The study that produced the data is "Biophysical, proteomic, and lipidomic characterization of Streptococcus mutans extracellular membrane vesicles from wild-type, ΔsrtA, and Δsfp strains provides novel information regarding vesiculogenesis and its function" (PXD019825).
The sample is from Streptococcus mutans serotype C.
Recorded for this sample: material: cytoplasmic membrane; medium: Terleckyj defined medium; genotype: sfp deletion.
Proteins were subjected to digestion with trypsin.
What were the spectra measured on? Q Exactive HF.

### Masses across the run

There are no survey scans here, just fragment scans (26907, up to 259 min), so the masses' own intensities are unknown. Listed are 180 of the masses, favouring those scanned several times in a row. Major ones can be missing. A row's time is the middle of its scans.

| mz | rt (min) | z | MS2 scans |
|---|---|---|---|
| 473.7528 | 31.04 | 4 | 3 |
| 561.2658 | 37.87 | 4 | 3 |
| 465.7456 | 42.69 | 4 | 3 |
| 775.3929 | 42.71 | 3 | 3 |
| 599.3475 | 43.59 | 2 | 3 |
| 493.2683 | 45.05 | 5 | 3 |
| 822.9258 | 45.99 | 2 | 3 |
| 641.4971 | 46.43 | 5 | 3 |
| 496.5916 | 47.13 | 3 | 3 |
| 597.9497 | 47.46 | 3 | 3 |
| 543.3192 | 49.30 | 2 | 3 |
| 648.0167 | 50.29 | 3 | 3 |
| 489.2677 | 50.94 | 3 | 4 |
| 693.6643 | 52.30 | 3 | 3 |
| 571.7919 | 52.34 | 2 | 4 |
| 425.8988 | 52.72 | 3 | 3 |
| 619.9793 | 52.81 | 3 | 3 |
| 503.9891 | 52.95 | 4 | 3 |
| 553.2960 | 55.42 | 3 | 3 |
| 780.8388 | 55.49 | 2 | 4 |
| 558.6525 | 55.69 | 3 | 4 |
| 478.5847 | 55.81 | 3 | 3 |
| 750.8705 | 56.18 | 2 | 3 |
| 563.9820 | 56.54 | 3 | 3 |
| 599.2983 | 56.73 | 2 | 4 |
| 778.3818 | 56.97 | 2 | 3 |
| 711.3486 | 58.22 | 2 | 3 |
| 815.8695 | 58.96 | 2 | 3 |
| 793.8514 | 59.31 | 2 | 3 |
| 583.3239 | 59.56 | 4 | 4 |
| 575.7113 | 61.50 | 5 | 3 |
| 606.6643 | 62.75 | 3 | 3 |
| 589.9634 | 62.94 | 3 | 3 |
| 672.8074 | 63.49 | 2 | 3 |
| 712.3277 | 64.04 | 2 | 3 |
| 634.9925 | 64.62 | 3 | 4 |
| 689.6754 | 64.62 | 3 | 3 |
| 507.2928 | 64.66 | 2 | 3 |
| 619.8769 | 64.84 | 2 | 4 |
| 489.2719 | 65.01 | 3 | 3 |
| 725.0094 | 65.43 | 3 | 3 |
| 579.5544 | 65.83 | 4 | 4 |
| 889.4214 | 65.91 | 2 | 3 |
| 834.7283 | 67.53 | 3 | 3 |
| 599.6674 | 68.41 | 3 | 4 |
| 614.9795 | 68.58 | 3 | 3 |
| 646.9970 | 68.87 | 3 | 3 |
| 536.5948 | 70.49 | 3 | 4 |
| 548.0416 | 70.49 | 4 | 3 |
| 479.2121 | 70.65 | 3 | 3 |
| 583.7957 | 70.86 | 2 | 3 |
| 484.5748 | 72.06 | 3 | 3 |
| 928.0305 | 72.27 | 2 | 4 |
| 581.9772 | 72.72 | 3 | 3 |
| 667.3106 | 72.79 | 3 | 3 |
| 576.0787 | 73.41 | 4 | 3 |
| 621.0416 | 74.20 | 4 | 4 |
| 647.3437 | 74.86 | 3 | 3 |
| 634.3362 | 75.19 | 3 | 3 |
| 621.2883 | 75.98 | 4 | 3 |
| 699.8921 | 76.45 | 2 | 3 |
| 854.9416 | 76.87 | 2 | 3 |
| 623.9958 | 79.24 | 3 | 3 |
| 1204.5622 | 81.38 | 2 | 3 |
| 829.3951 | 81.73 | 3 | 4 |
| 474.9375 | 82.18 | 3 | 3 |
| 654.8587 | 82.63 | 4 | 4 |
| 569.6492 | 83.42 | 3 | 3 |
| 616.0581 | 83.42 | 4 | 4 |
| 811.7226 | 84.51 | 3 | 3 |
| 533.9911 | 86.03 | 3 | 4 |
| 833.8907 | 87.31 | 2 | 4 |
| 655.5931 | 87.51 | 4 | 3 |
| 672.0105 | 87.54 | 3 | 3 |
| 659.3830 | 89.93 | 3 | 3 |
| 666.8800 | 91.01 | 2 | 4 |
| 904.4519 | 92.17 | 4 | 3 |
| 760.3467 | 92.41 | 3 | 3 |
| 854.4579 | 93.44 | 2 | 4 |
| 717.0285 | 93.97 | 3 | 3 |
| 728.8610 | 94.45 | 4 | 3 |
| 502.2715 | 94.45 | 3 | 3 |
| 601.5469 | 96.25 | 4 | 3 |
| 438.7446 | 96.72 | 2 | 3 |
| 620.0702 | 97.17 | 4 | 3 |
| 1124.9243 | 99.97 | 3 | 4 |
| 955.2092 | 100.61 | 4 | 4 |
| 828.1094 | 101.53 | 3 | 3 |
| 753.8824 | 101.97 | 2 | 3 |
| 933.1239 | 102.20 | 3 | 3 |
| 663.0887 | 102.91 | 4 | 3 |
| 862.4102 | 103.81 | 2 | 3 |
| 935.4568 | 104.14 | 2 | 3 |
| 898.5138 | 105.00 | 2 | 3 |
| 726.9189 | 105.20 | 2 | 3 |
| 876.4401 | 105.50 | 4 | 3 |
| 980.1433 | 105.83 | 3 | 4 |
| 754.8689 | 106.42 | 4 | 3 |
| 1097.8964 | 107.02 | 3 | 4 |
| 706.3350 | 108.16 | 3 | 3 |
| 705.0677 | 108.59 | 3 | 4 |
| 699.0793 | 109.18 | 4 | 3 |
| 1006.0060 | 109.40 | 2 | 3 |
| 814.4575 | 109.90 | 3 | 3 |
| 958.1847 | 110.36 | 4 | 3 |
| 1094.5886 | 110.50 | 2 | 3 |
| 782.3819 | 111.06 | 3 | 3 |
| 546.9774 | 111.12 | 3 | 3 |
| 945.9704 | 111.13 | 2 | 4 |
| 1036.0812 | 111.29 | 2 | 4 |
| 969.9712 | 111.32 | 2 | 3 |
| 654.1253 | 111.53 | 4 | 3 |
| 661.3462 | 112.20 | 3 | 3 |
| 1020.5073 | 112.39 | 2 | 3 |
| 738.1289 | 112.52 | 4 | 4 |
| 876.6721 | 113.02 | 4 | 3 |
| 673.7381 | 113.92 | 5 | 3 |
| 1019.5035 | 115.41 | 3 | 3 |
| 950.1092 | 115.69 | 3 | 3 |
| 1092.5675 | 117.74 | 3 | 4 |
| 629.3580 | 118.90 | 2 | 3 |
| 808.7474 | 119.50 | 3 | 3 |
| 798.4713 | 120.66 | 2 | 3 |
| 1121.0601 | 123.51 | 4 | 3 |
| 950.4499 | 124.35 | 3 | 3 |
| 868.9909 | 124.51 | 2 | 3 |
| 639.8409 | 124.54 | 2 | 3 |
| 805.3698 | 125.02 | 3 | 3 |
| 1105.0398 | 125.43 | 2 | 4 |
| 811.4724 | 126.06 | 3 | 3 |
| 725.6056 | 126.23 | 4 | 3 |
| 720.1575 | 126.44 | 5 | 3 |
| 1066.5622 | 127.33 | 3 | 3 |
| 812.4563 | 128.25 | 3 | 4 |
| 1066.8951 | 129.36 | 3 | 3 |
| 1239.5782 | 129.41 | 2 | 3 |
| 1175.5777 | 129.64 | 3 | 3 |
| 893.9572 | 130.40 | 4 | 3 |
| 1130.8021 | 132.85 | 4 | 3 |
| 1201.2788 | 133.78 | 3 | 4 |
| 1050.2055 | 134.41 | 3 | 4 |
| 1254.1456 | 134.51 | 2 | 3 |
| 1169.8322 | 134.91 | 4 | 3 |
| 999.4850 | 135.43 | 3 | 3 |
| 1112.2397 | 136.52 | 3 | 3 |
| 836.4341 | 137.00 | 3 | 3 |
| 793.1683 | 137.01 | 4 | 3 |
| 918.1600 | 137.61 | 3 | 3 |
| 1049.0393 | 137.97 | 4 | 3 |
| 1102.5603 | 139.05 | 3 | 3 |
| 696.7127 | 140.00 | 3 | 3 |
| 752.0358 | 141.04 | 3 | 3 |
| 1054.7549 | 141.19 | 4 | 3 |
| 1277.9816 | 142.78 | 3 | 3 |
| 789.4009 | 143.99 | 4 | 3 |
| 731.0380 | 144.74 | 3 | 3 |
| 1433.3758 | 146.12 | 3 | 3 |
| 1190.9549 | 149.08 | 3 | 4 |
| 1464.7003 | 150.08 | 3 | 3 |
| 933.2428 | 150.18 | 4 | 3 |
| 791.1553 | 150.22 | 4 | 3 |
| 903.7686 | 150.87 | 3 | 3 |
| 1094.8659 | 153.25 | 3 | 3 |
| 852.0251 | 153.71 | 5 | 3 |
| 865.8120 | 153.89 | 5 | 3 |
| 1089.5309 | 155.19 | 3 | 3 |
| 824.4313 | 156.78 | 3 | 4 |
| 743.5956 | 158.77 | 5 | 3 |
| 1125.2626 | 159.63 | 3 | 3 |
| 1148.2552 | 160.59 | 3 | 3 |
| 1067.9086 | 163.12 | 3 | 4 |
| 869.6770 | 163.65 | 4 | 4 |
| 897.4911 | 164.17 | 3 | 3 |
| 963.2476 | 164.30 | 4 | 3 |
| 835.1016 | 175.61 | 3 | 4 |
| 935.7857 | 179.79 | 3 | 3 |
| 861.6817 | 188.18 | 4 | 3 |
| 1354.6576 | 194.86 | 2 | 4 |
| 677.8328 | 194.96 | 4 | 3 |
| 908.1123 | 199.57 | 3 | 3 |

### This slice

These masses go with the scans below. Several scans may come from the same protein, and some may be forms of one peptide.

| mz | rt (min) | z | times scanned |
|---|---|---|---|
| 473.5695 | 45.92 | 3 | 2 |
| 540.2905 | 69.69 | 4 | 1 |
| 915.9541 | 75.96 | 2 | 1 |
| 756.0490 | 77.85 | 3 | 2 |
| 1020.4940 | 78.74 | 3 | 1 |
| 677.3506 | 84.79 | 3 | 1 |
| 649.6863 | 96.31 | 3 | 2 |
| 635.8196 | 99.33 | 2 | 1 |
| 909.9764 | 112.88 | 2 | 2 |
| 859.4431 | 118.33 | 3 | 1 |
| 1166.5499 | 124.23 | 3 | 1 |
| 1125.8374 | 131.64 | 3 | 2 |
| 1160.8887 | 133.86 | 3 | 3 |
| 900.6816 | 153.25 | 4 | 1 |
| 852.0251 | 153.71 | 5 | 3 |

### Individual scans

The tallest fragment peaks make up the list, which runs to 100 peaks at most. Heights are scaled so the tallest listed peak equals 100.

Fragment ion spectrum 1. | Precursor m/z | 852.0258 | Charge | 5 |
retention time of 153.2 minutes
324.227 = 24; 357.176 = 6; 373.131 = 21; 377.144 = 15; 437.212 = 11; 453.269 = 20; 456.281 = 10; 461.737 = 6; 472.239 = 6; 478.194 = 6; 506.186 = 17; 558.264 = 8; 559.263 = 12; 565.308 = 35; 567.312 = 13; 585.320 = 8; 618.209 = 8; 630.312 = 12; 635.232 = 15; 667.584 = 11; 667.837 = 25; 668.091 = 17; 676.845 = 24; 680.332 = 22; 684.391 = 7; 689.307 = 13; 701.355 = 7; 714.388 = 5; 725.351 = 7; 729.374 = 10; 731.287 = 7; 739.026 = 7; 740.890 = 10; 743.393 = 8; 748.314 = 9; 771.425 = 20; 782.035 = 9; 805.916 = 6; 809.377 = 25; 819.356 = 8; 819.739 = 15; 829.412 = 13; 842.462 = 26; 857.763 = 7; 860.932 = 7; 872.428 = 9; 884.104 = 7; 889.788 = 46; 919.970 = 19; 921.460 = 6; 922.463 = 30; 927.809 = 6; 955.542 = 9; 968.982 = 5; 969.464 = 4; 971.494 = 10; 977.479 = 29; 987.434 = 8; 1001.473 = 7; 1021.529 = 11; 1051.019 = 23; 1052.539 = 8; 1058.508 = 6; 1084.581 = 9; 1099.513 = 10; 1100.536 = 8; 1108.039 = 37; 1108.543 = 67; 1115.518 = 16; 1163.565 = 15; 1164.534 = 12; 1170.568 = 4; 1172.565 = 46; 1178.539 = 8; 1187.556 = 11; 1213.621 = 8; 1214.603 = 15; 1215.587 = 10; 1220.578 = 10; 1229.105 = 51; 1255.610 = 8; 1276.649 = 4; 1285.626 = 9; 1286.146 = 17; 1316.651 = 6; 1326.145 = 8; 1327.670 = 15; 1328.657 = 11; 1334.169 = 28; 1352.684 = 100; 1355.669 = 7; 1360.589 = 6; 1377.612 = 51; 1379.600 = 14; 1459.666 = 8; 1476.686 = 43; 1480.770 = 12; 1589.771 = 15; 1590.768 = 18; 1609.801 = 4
Peak annotations: 324.227 is int(LPI), 357.176 is int(IEN), 377.144 is b3, 437.212 is y3, 453.269 is int(PIIE), 456.281 is int(KDVL), 461.737 is y7^2+, 472.239 is int(VEKD), 478.194 is a4, 506.186 is b4, 565.308 is y4, 567.312 is int(PIIEN), 618.209 is b5-NH3, 635.232 is b5, 667.837 is y11-H2O^2+, 676.845 is y11^2+, 680.332 is y5, 689.307 is b12^2+, 731.287 is b6-NH3, 739.026 is y18^3+, 740.890 is y12^2+, 748.314 is b6, 782.035 is y19^3+, 809.377 is y6, 819.356 is b7, 819.739 is y20^3+, 860.932 is y14-NH3^2+, 889.788 is y22^3+, 919.970 is y15^2+, 922.463 is y7, 968.982 is y16-NH3^2+, 977.479 is y16^2+, 987.434 is b9-H2O, 1021.529 is y8, 1051.019 is y17^2+, 1099.513 is y18-NH3^2+, 1108.039 is y18^2+, 1108.543 is y9, 1163.565 is y19-H2O^2+, 1172.565 is y19^2+, 1220.578 is y20-NH3^2+, 1229.105 is y20^2+, 1255.610 is y10, 1276.649 is y21-H2O^2+, 1285.626 is y21^2+, 1334.169 is y22^2+, 1352.684 is y11, 1360.589 is b12-NH3, 1377.612 is b12, 1459.666 is b13-NH3, 1476.686 is b13, 1480.770 is y12, 1589.771 is b14, 1590.768 is b14 isotope, 1609.801 is y13
Assignment: DFNEEIASVEKDVLPIIENFDTQEKPFSVLEDKFDR
Confidence in the match: high, 99%
Could also be: nothing close
From: Septation ring formation regulator EzrA (ezrA, Q8DTQ3)

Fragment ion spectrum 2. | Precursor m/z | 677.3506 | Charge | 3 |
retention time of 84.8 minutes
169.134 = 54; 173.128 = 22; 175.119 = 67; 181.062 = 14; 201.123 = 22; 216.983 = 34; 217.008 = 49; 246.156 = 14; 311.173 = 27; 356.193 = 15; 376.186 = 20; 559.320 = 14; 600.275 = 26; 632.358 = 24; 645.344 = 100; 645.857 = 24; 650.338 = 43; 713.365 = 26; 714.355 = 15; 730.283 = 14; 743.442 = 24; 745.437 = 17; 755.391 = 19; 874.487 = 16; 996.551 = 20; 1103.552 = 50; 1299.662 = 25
Peak annotations: 356.193 is b3, 376.186 is int(LFD), 600.275 is b5-H2O, 632.358 is y5, 650.338 is y11^2+, 713.365 is b6-H2O, 714.355 is b6-NH3, 745.437 is y6, 755.391 is y13-H2O^2+, 874.487 is y7, 1103.552 is y9, 1299.662 is y11
Assignment: QNLFDLPVNDEIEEVKK
Confidence in the match: fairly high, 90%
Could also be: nothing close
From: Septation ring formation regulator EzrA (ezrA, Q8DTQ3)

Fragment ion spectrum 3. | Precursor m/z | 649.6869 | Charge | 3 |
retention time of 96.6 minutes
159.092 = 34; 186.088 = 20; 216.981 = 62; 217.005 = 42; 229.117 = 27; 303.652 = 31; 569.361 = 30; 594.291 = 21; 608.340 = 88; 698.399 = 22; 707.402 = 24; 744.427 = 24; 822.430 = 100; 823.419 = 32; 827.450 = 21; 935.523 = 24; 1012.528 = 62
Peak annotations: 186.088 is int(GQ), 229.117 is int(LD), 569.361 is b5, 608.340 is y5, 698.399 is b6, 707.402 is y6, 822.430 is y7, 827.450 is b7, 935.523 is y8, 1012.528 is b9
Assignment: KLDLVEEGQLDVFNSLK
Confidence in the match: fairly high, 90%
Could also be: nothing close
From: Septation ring formation regulator EzrA (ezrA, Q8DTQ3)

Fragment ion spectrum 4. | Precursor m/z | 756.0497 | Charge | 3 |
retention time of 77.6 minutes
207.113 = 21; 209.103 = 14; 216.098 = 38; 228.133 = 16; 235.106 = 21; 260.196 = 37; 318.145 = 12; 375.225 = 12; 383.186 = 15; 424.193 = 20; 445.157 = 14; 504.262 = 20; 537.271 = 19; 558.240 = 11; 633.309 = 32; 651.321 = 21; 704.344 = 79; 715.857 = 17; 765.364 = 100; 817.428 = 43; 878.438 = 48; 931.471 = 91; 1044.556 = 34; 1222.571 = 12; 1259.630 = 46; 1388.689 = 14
Peak annotations: 209.103 is b2, 216.098 is int(SQ), 228.133 is int(IN), 260.196 is y2, 375.225 is y3, 383.186 is b7^2+, 424.193 is b4, 445.157 is int(AEED), 504.262 is y4, 537.271 is b5, 633.309 is y5, 651.321 is b6, 704.344 is y6, 765.364 is b7, 817.428 is y7, 878.438 is b8, 931.471 is y8, 1044.556 is y9, 1222.571 is b11, 1388.689 is y12
Assignment: AHSQINNIESQLNLAEEDIK
Confidence in the match: high, 99%
Could also be: nothing close
From: Septation ring formation regulator EzrA (ezrA, Q8DTQ3)

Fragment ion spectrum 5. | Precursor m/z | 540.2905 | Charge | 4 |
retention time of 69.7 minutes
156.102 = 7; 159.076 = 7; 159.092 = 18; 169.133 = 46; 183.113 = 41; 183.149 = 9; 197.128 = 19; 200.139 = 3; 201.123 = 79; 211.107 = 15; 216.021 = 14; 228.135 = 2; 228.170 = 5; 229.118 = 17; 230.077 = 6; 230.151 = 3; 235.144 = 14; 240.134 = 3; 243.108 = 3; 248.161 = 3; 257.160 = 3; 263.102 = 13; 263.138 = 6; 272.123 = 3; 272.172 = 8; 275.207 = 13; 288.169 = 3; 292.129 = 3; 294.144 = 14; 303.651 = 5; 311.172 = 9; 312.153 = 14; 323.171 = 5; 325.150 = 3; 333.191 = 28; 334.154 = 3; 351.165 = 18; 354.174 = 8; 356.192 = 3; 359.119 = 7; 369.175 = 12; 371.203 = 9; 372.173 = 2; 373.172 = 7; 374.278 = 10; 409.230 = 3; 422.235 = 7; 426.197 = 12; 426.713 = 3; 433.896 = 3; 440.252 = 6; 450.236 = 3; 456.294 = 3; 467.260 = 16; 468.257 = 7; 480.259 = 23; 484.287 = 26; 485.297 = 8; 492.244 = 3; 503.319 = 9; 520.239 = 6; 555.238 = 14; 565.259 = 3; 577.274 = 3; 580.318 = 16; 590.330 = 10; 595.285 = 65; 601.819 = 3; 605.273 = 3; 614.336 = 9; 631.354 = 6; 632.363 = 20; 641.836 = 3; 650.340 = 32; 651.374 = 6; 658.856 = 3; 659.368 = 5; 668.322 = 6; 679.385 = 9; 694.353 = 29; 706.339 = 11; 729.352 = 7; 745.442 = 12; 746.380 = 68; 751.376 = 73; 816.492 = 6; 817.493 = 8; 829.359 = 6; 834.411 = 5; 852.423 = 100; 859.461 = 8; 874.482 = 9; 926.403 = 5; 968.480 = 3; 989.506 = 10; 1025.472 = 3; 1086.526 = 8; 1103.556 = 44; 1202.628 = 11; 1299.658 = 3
Compared with scan 2, this peptide measures about 128.10 Da heavier. Recurring here: that scan's y5, y6, y7, y9, y11 and y11^2+. Shifted by that mass: scan 2's b3 to 484.287 (b4 here).
Peak annotations: 240.134 is b2-NH3, 257.160 is b2, 275.207 is y2, 311.172 is int(PVN), 354.174 is b3-NH3, 356.192 is int(QNL), 359.119 is int(NDE), 371.203 is b3, 372.173 is int(EIE), 374.278 is y3, 426.197 is int(PVND), 433.896 is y11^3+, 456.294 is a4, 467.260 is b4-NH3, 484.287 is b4, 503.319 is y4, 555.238 is int(PVNDE), 601.819 is y10^2+, 614.336 is b5-NH3, 631.354 is b5, 632.363 is y5, 641.836 is y11-NH3^2+, 650.340 is y11^2+, 668.322 is int(PVNDEI), 729.352 is b6-NH3, 745.442 is y6, 746.380 is b6, 859.461 is b7, 874.482 is y7, 989.506 is y8, 1086.526 is y9-NH3, 1103.556 is y9, 1202.628 is y10, 1299.658 is y11
Assignment: KQNLFDLPVNDEIEEVKK
Confidence in the match: high, 99%
Could also be: nothing close
From: Septation ring formation regulator EzrA (ezrA, Q8DTQ3)

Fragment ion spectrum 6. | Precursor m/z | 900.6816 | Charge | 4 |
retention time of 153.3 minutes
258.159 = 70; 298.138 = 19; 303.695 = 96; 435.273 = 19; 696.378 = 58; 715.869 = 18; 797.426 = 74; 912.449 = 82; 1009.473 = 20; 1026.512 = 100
Peak annotations: 258.159 is a2, 435.273 is y3, 696.378 is y5, 797.426 is y6, 912.449 is y7, 1009.473 is b17^2+, 1026.512 is y8
Assignment: WVDLSLNSFSDIENHIFEAENLNDTFNFIR
Confidence in the match: low, 60%
Could also be: anything else (low, 40%)
From: Septation ring formation regulator EzrA (ezrA, Q8DTQ3), if the peptide is right

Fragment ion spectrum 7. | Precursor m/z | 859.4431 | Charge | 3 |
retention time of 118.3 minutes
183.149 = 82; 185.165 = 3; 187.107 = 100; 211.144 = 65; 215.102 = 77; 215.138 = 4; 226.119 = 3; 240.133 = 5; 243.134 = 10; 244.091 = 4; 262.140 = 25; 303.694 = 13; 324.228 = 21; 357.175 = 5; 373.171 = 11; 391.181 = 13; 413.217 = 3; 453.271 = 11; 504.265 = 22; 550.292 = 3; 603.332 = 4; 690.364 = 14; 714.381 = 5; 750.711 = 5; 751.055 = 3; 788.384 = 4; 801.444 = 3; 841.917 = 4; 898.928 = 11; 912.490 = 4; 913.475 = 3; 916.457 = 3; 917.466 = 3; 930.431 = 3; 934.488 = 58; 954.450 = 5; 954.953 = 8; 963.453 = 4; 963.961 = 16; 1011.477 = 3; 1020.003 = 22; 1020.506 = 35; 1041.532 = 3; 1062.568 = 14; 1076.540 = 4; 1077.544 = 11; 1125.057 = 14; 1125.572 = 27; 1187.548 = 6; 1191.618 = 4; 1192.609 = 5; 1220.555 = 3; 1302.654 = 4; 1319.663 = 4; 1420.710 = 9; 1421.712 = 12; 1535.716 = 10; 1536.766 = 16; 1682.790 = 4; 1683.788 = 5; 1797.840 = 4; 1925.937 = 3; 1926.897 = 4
Peak annotations: 183.149 is int(LP-CO), 187.107 is a2, 211.144 is int(LP), 215.102 is b2, 215.138 is int(IE-CO), 243.134 is int(IE), 244.091 is int(EN), 262.140 is y2, 324.228 is int(LPI), 357.175 is int(IEN), 373.171 is y3-H2O, 391.181 is y3, 453.271 is int(PIIE), 504.265 is y4, 603.332 is y5, 690.364 is y6, 714.381 is int(PIIENF), 841.917 is y14^2+, 898.928 is y15^2+, 917.466 is y8-NH3, 934.488 is y8, 954.450 is y16-H2O^2+, 954.953 is y16-NH3^2+, 963.453 is y16^2+, 1011.477 is y17-NH3^2+, 1020.003 is y17^2+, 1020.506 is y17^2+ isotope, 1062.568 is y9, 1076.540 is y18^2+, 1125.057 is y19^2+, 1191.618 is y10, 1302.654 is y11-NH3, 1319.663 is y11, 1420.710 is y12, 1421.712 is y12 isotope, 1925.937 is y16
Assignment: DVLPIIENFDTQEKPFSVLEDK
Confidence in the match: high, 99%
Could also be: nothing close
From: Septation ring formation regulator EzrA (ezrA, Q8DTQ3)

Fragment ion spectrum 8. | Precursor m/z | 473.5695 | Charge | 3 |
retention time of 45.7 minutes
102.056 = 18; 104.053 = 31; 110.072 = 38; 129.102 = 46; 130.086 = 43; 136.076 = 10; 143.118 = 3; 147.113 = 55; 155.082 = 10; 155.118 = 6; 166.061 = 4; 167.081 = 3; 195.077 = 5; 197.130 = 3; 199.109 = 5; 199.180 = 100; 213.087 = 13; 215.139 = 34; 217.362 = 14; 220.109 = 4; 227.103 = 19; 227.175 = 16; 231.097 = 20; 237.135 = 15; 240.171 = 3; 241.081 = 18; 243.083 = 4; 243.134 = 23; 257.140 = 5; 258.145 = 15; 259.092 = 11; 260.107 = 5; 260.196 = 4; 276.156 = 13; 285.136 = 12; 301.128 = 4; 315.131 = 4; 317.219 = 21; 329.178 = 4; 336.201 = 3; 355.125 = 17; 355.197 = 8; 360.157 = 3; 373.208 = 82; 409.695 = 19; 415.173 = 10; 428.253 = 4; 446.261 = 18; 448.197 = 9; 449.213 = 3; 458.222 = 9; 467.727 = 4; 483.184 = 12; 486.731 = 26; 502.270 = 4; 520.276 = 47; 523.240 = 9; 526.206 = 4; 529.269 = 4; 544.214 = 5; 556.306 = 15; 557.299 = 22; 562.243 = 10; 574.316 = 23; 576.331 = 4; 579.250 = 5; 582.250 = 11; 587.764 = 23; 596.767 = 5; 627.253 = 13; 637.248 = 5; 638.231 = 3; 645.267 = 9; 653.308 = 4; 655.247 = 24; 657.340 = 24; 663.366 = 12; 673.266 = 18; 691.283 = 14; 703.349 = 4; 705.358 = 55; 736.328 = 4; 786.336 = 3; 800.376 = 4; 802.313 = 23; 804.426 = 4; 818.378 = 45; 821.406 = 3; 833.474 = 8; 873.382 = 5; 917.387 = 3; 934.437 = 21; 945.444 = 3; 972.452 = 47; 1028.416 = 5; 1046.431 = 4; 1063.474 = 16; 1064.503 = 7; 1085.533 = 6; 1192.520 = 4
Peak annotations: 102.056 is imm E, 110.072 is imm H, 129.102 is y1-H2O, 130.086 is y1-NH3, 136.076 is imm Y, 147.113 is y1, 199.180 is a2, 227.175 is b2, 258.145 is y2-H2O, 276.156 is y2, 329.178 is y5^2+, 355.197 is y3-H2O, 373.208 is y3, 415.173 is int(NYH), 448.197 is int(YHF), 467.727 is y7^2+, 502.270 is y4-H2O, 520.276 is y4, 523.240 is y8-H2O^2+, 544.214 is int(ENYH), 562.243 is int(NYHF), 587.764 is y9-H2O^2+, 596.767 is y9^2+, 653.308 is y10^2+, 657.340 is y5, 934.437 is y7, 1063.474 is y8, 1192.520 is y9
Assignment: LLEENYHFPEK
Confidence in the match: high, 99%
Could also be: nothing close
From: Septation ring formation regulator EzrA (ezrA, Q8DTQ3)

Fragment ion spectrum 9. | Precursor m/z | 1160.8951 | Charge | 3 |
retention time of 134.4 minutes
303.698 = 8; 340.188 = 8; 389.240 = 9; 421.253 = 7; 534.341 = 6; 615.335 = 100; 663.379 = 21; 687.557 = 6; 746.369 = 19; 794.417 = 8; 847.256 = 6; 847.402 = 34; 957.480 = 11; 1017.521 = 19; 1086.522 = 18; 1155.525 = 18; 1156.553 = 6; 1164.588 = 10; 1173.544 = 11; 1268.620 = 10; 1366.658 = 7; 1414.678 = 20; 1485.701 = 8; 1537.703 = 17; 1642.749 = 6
Peak annotations: 389.240 is y3, 421.253 is b4, 534.341 is b5, 615.335 is y5, 663.379 is b6, 746.369 is y6, 794.417 is b7, 957.480 is b8, 1017.521 is y9, 1086.522 is b9, 1164.588 is y10, 1173.544 is b10, 1268.620 is b11-H2O, 1537.703 is y14
Assignment: VLHALEMYESLQASIEEGDSNFGITMPEIEK
Confidence in the match: fairly high, 90%
Could also be: nothing close
From: Septation ring formation regulator EzrA (ezrA, Q8DTQ3)

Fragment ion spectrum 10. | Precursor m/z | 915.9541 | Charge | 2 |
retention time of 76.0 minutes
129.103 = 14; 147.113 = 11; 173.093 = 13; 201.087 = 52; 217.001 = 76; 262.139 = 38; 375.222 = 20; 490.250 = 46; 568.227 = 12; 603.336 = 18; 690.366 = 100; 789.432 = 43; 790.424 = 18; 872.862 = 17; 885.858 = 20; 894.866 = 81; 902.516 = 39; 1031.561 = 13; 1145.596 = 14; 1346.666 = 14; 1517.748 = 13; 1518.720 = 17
Peak annotations: 129.103 is y1-H2O, 147.113 is y1, 173.093 is a2, 201.087 is b2, 262.139 is y2, 375.222 is y3, 490.250 is y4, 603.336 is y5, 690.366 is y6, 789.432 is y7, 902.516 is y8, 1031.561 is y9, 1145.596 is y10, 1346.666 is y12, 1517.748 is y14
Assignment: EAIGNNSNELVSLDLDK
Confidence in the match: high, 99%
Could also be: nothing close
From: Septation ring formation regulator EzrA (ezrA, Q8DTQ3)

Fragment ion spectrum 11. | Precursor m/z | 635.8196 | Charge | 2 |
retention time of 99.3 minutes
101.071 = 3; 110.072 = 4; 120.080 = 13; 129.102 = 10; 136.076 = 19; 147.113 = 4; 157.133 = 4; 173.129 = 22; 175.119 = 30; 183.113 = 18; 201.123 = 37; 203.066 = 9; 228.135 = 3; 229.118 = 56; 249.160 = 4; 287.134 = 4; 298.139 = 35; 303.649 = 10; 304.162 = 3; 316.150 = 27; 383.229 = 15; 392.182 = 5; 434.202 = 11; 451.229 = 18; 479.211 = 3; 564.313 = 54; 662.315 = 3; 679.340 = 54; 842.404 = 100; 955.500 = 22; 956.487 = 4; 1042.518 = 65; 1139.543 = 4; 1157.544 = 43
Peak annotations: 120.080 is imm F, 136.076 is imm Y, 175.119 is y1, 201.123 is a2, 203.066 is int(DS), 229.118 is b2, 287.134 is y2-NH3, 298.139 is b3-H2O, 304.162 is y2, 316.150 is b3, 392.182 is int(LYD), 434.202 is y3-NH3, 451.229 is y3, 479.211 is int(DSLY), 564.313 is y4, 662.315 is y5-NH3, 679.340 is y5, 842.404 is y6, 1042.518 is y8, 1139.543 is y9-H2O, 1157.544 is y9
Assignment: IDSLYDIFER
Confidence in the match: high, 99%
Could also be: nothing close
From: Septation ring formation regulator EzrA (ezrA, Q8DTQ3)

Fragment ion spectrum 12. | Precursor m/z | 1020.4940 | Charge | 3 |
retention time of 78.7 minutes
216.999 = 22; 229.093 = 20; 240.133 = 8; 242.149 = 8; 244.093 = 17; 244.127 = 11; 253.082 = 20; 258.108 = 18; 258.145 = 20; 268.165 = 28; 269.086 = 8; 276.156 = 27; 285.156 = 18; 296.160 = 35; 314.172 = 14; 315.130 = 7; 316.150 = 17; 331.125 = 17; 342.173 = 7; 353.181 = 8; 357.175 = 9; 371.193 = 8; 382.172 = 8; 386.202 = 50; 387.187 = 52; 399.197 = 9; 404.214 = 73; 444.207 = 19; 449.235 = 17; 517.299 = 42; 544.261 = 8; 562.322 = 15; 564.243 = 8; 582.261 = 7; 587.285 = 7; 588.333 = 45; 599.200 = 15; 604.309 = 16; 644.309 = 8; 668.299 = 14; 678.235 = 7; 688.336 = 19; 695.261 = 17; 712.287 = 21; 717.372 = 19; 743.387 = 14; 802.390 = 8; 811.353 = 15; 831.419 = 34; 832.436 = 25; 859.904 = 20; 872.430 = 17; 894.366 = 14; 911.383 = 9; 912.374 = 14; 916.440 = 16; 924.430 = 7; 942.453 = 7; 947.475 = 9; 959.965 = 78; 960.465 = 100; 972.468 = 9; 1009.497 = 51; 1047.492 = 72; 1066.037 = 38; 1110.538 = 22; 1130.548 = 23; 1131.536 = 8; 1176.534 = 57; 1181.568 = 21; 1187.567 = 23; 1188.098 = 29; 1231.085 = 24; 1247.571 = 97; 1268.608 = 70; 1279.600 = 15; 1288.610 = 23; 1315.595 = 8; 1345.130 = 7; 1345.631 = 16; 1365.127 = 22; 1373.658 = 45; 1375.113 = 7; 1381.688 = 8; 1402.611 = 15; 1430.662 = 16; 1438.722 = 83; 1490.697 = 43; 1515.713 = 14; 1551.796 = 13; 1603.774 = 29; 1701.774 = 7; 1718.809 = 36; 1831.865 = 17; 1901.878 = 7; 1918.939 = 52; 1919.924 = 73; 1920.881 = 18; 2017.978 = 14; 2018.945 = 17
Relative to scan 10, this peptide measures about 1228.57 Da heavier. Moved by the same mass: that scan's y2 to 1490.697 (y13 here), y3 to 1603.774 (y14 here), y4 to 1718.809 (y15 here), y5 to 1831.865 (y16 here), y6 to 1918.939 (y17 here).
Peak annotations: 229.093 is int(NN), 242.149 is int(IQ), 244.093 is int(NE), 244.127 is int(DK), 258.108 is int(QE), 258.145 is y2-H2O, 276.156 is y2, 285.156 is int(IGN), 296.160 is b3-H2O, 314.172 is b3, 315.130 is int(NEA), 316.150 is int(SLD), 331.125 is int(SNE), 353.181 is b4-H2O, 357.175 is int(NEL), 371.193 is b4, 386.202 is y3-H2O, 387.187 is y3-NH3, 399.197 is int(IGNN), 404.214 is y3, 444.207 is int(SNEL), 517.299 is y4, 582.261 is b6-NH3, 588.333 is y5, 668.299 is b7-H2O, 688.336 is y12^2+, 717.372 is y6, 802.390 is y14^2+, 831.419 is y7, 859.904 is y15^2+, 911.383 is b9-H2O, 912.374 is b9-NH3, 916.440 is y16^2+, 942.453 is b18^2+, 959.965 is y17^2+, 960.465 is y8, 1009.497 is y18^2+, 1047.492 is y9, 1066.037 is y19^2+, 1130.548 is y20^2+, 1176.534 is y10, 1187.567 is y21^2+, 1231.085 is y22^2+, 1247.571 is y11, 1279.600 is y23-NH3^2+, 1345.130 is y24^2+, 1345.631 is y24^2+ isotope, 1365.127 is y25-NH3^2+, 1373.658 is y25^2+, 1490.697 is y13, 1551.796 is b15-H2O, 1603.774 is y14, 1701.774 is y15-NH3, 1718.809 is y15, 1831.865 is y16, 1901.878 is y17-NH3, 1918.939 is y17, 2017.978 is y18
Assignment: EAIGNNSNELVSLDLDKAESENEAIQEK
Confidence in the match: high, 99%
Could also be: nothing close
From: Septation ring formation regulator EzrA (ezrA, Q8DTQ3)

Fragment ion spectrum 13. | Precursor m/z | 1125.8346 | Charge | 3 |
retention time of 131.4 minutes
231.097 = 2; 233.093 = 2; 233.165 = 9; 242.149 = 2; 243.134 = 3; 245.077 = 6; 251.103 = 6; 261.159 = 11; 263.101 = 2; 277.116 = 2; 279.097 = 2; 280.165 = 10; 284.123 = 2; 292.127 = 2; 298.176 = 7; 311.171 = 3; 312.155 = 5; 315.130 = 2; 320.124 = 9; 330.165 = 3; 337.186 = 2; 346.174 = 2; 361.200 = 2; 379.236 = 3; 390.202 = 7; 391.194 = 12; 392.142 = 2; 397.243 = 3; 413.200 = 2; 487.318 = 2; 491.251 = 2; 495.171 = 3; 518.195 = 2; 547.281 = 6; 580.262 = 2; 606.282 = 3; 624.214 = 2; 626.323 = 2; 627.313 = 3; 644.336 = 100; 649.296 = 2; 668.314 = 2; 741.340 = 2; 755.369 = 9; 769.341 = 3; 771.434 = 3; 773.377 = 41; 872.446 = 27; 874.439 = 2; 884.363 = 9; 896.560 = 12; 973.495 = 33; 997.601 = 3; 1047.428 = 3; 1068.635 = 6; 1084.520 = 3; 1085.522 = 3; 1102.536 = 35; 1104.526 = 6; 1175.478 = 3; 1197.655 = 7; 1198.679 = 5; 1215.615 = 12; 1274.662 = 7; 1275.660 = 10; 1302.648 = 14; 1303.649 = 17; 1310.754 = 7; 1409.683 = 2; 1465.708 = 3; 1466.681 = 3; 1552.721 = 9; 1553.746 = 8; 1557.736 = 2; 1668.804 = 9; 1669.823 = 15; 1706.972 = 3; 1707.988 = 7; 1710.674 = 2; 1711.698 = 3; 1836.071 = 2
Peak annotations: 231.097 is int(ET), 233.093 is int(SY-H2O), 233.165 is a2, 243.134 is int(EI), 245.077 is int(DE), 251.103 is int(SY), 261.159 is b2, 263.101 is int(FD), 277.116 is int(FE), 279.097 is int(DY), 284.123 is int(EPG), 292.127 is int(YQ), 312.155 is int(EIS-H2O), 330.165 is int(EIS), 390.202 is b3, 391.194 is y3, 392.142 is int(FDE), 491.251 is b4, 495.171 is int(TDYD), 547.281 is y5, 606.282 is b5, 626.323 is y6-H2O, 627.313 is y6-NH3, 644.336 is y6, 741.340 is a6, 755.369 is y7-H2O, 769.341 is b6, 773.377 is y7, 872.446 is y8, 884.363 is b7, 973.495 is y9, 1047.428 is b8, 1084.520 is y10-H2O, 1085.522 is y10-NH3, 1102.536 is y10, 1175.478 is b9, 1215.615 is y11, 1302.648 is y12, 1303.649 is y12 isotope, 1465.708 is y13, 1710.674 is b14
Assignment: LFETDYDYQGSFDEISYSLETVEPGVTDR
Confidence in the match: fairly high, 90%
Could also be: nothing close
From: Septation ring formation regulator EzrA (ezrA, Q8DTQ3)

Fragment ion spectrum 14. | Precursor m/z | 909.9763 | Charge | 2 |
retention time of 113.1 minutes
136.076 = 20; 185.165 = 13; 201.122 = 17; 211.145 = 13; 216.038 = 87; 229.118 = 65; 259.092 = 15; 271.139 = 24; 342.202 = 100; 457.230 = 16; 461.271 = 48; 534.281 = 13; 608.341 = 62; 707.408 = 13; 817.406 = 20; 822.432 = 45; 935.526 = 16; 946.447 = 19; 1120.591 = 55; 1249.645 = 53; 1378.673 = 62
Compared with scan 3, the neutral mass is about 128.10 Da lighter. The peaks in common include that scan's y5, y6, y7 and y8.
Peak annotations: 201.122 is a2, 229.118 is b2, 259.092 is int(EE), 342.202 is b3, 457.230 is int(DLVE), 461.271 is y4, 608.341 is y5, 707.408 is y6, 822.432 is y7, 935.526 is y8, 1120.591 is y10, 1249.645 is y11, 1378.673 is y12
Assignment: LDLVEEGQLDVFNSLK
Confidence in the match: high, 99%
Could also be: nothing close
From: Septation ring formation regulator EzrA (ezrA, Q8DTQ3)

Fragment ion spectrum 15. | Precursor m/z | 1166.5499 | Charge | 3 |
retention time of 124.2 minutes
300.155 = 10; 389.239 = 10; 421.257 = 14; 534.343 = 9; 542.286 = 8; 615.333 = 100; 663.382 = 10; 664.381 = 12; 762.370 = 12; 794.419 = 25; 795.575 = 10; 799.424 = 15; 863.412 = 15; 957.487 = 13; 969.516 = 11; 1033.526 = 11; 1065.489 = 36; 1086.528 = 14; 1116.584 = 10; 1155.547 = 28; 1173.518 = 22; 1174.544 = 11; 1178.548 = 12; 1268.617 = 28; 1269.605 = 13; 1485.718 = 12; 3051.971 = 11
Peak annotations: 389.239 is y3, 421.257 is b4, 534.343 is b5, 615.333 is y5, 663.382 is b6, 762.370 is y6, 794.419 is b7, 799.424 is y7-CH4SO, 863.412 is y7, 957.487 is b8, 1033.526 is y9, 1086.528 is b9, 1155.547 is b10-H2O, 1268.617 is b11-H2O, 1485.718 is b13
Assignment: VLHALEMYESLQASIEEGDSN(+0.98)FGITM(+15.99)PEIEK
Confidence in the match: low, 50%
Could also be: VLHALEMYESLQASIEEGDSNFGITM(+15.99)PEIEK isolated at M+1 (very low, 35%); VLHALEMYESLQ(+0.98)ASIEEGDSNFGITM(+15.99)PEIEK (very low, 5%)
From: Septation ring formation regulator EzrA (ezrA, Q8DTQ3)

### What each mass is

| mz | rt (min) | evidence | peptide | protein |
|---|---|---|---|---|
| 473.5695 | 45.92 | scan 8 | LLEENYHFPEK | ezrA |
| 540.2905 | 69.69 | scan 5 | KQNLFDLPVNDEIEEVKK | ezrA |
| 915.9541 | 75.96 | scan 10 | EAIGNNSNELVSLDLDK | ezrA |
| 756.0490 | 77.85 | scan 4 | AHSQINNIESQLNLAEEDIK | ezrA |
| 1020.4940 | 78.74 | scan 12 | EAIGNNSNELVSLDLDKAESENEAIQEK | ezrA |
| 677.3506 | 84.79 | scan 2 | QNLFDLPVNDEIEEVKK | ezrA |
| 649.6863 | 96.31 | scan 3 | KLDLVEEGQLDVFNSLK | ezrA |
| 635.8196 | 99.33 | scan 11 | IDSLYDIFER | ezrA |
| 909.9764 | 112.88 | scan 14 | LDLVEEGQLDVFNSLK | ezrA |
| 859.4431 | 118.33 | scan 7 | DVLPIIENFDTQEKPFSVLEDK | ezrA |
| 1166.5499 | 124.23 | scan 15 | VLHALEMYESLQASIEEGDSN(+0.98)FGITM(+15.99)PEIEK (uncertain) | ezrA |
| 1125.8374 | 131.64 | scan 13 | LFETDYDYQGSFDEISYSLETVEPGVTDR | ezrA |
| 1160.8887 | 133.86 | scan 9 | VLHALEMYESLQASIEEGDSNFGITMPEIEK | ezrA |
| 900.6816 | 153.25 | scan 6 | WVDLSLNSFSDIENHIFEAENLNDTFNFIR (uncertain) | ezrA, if the peptide is right |
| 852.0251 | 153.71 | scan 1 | DFNEEIASVEKDVLPIIENFDTQEKPFSVLEDKFDR | ezrA |

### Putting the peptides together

- Scans 1, 2, 3, 4, 5, 7, 8, 9, 10, 11, 12, 13, 14 and 15: 13 peptides of Septation ring formation regulator EzrA (ezrA, Q8DTQ3). These scans cover residues 41-58, 106-125, 145-175, 245-255, 266-303, 355-390, 394-410 and 532-560 of its 574 residues. Scan 6 may belong here too.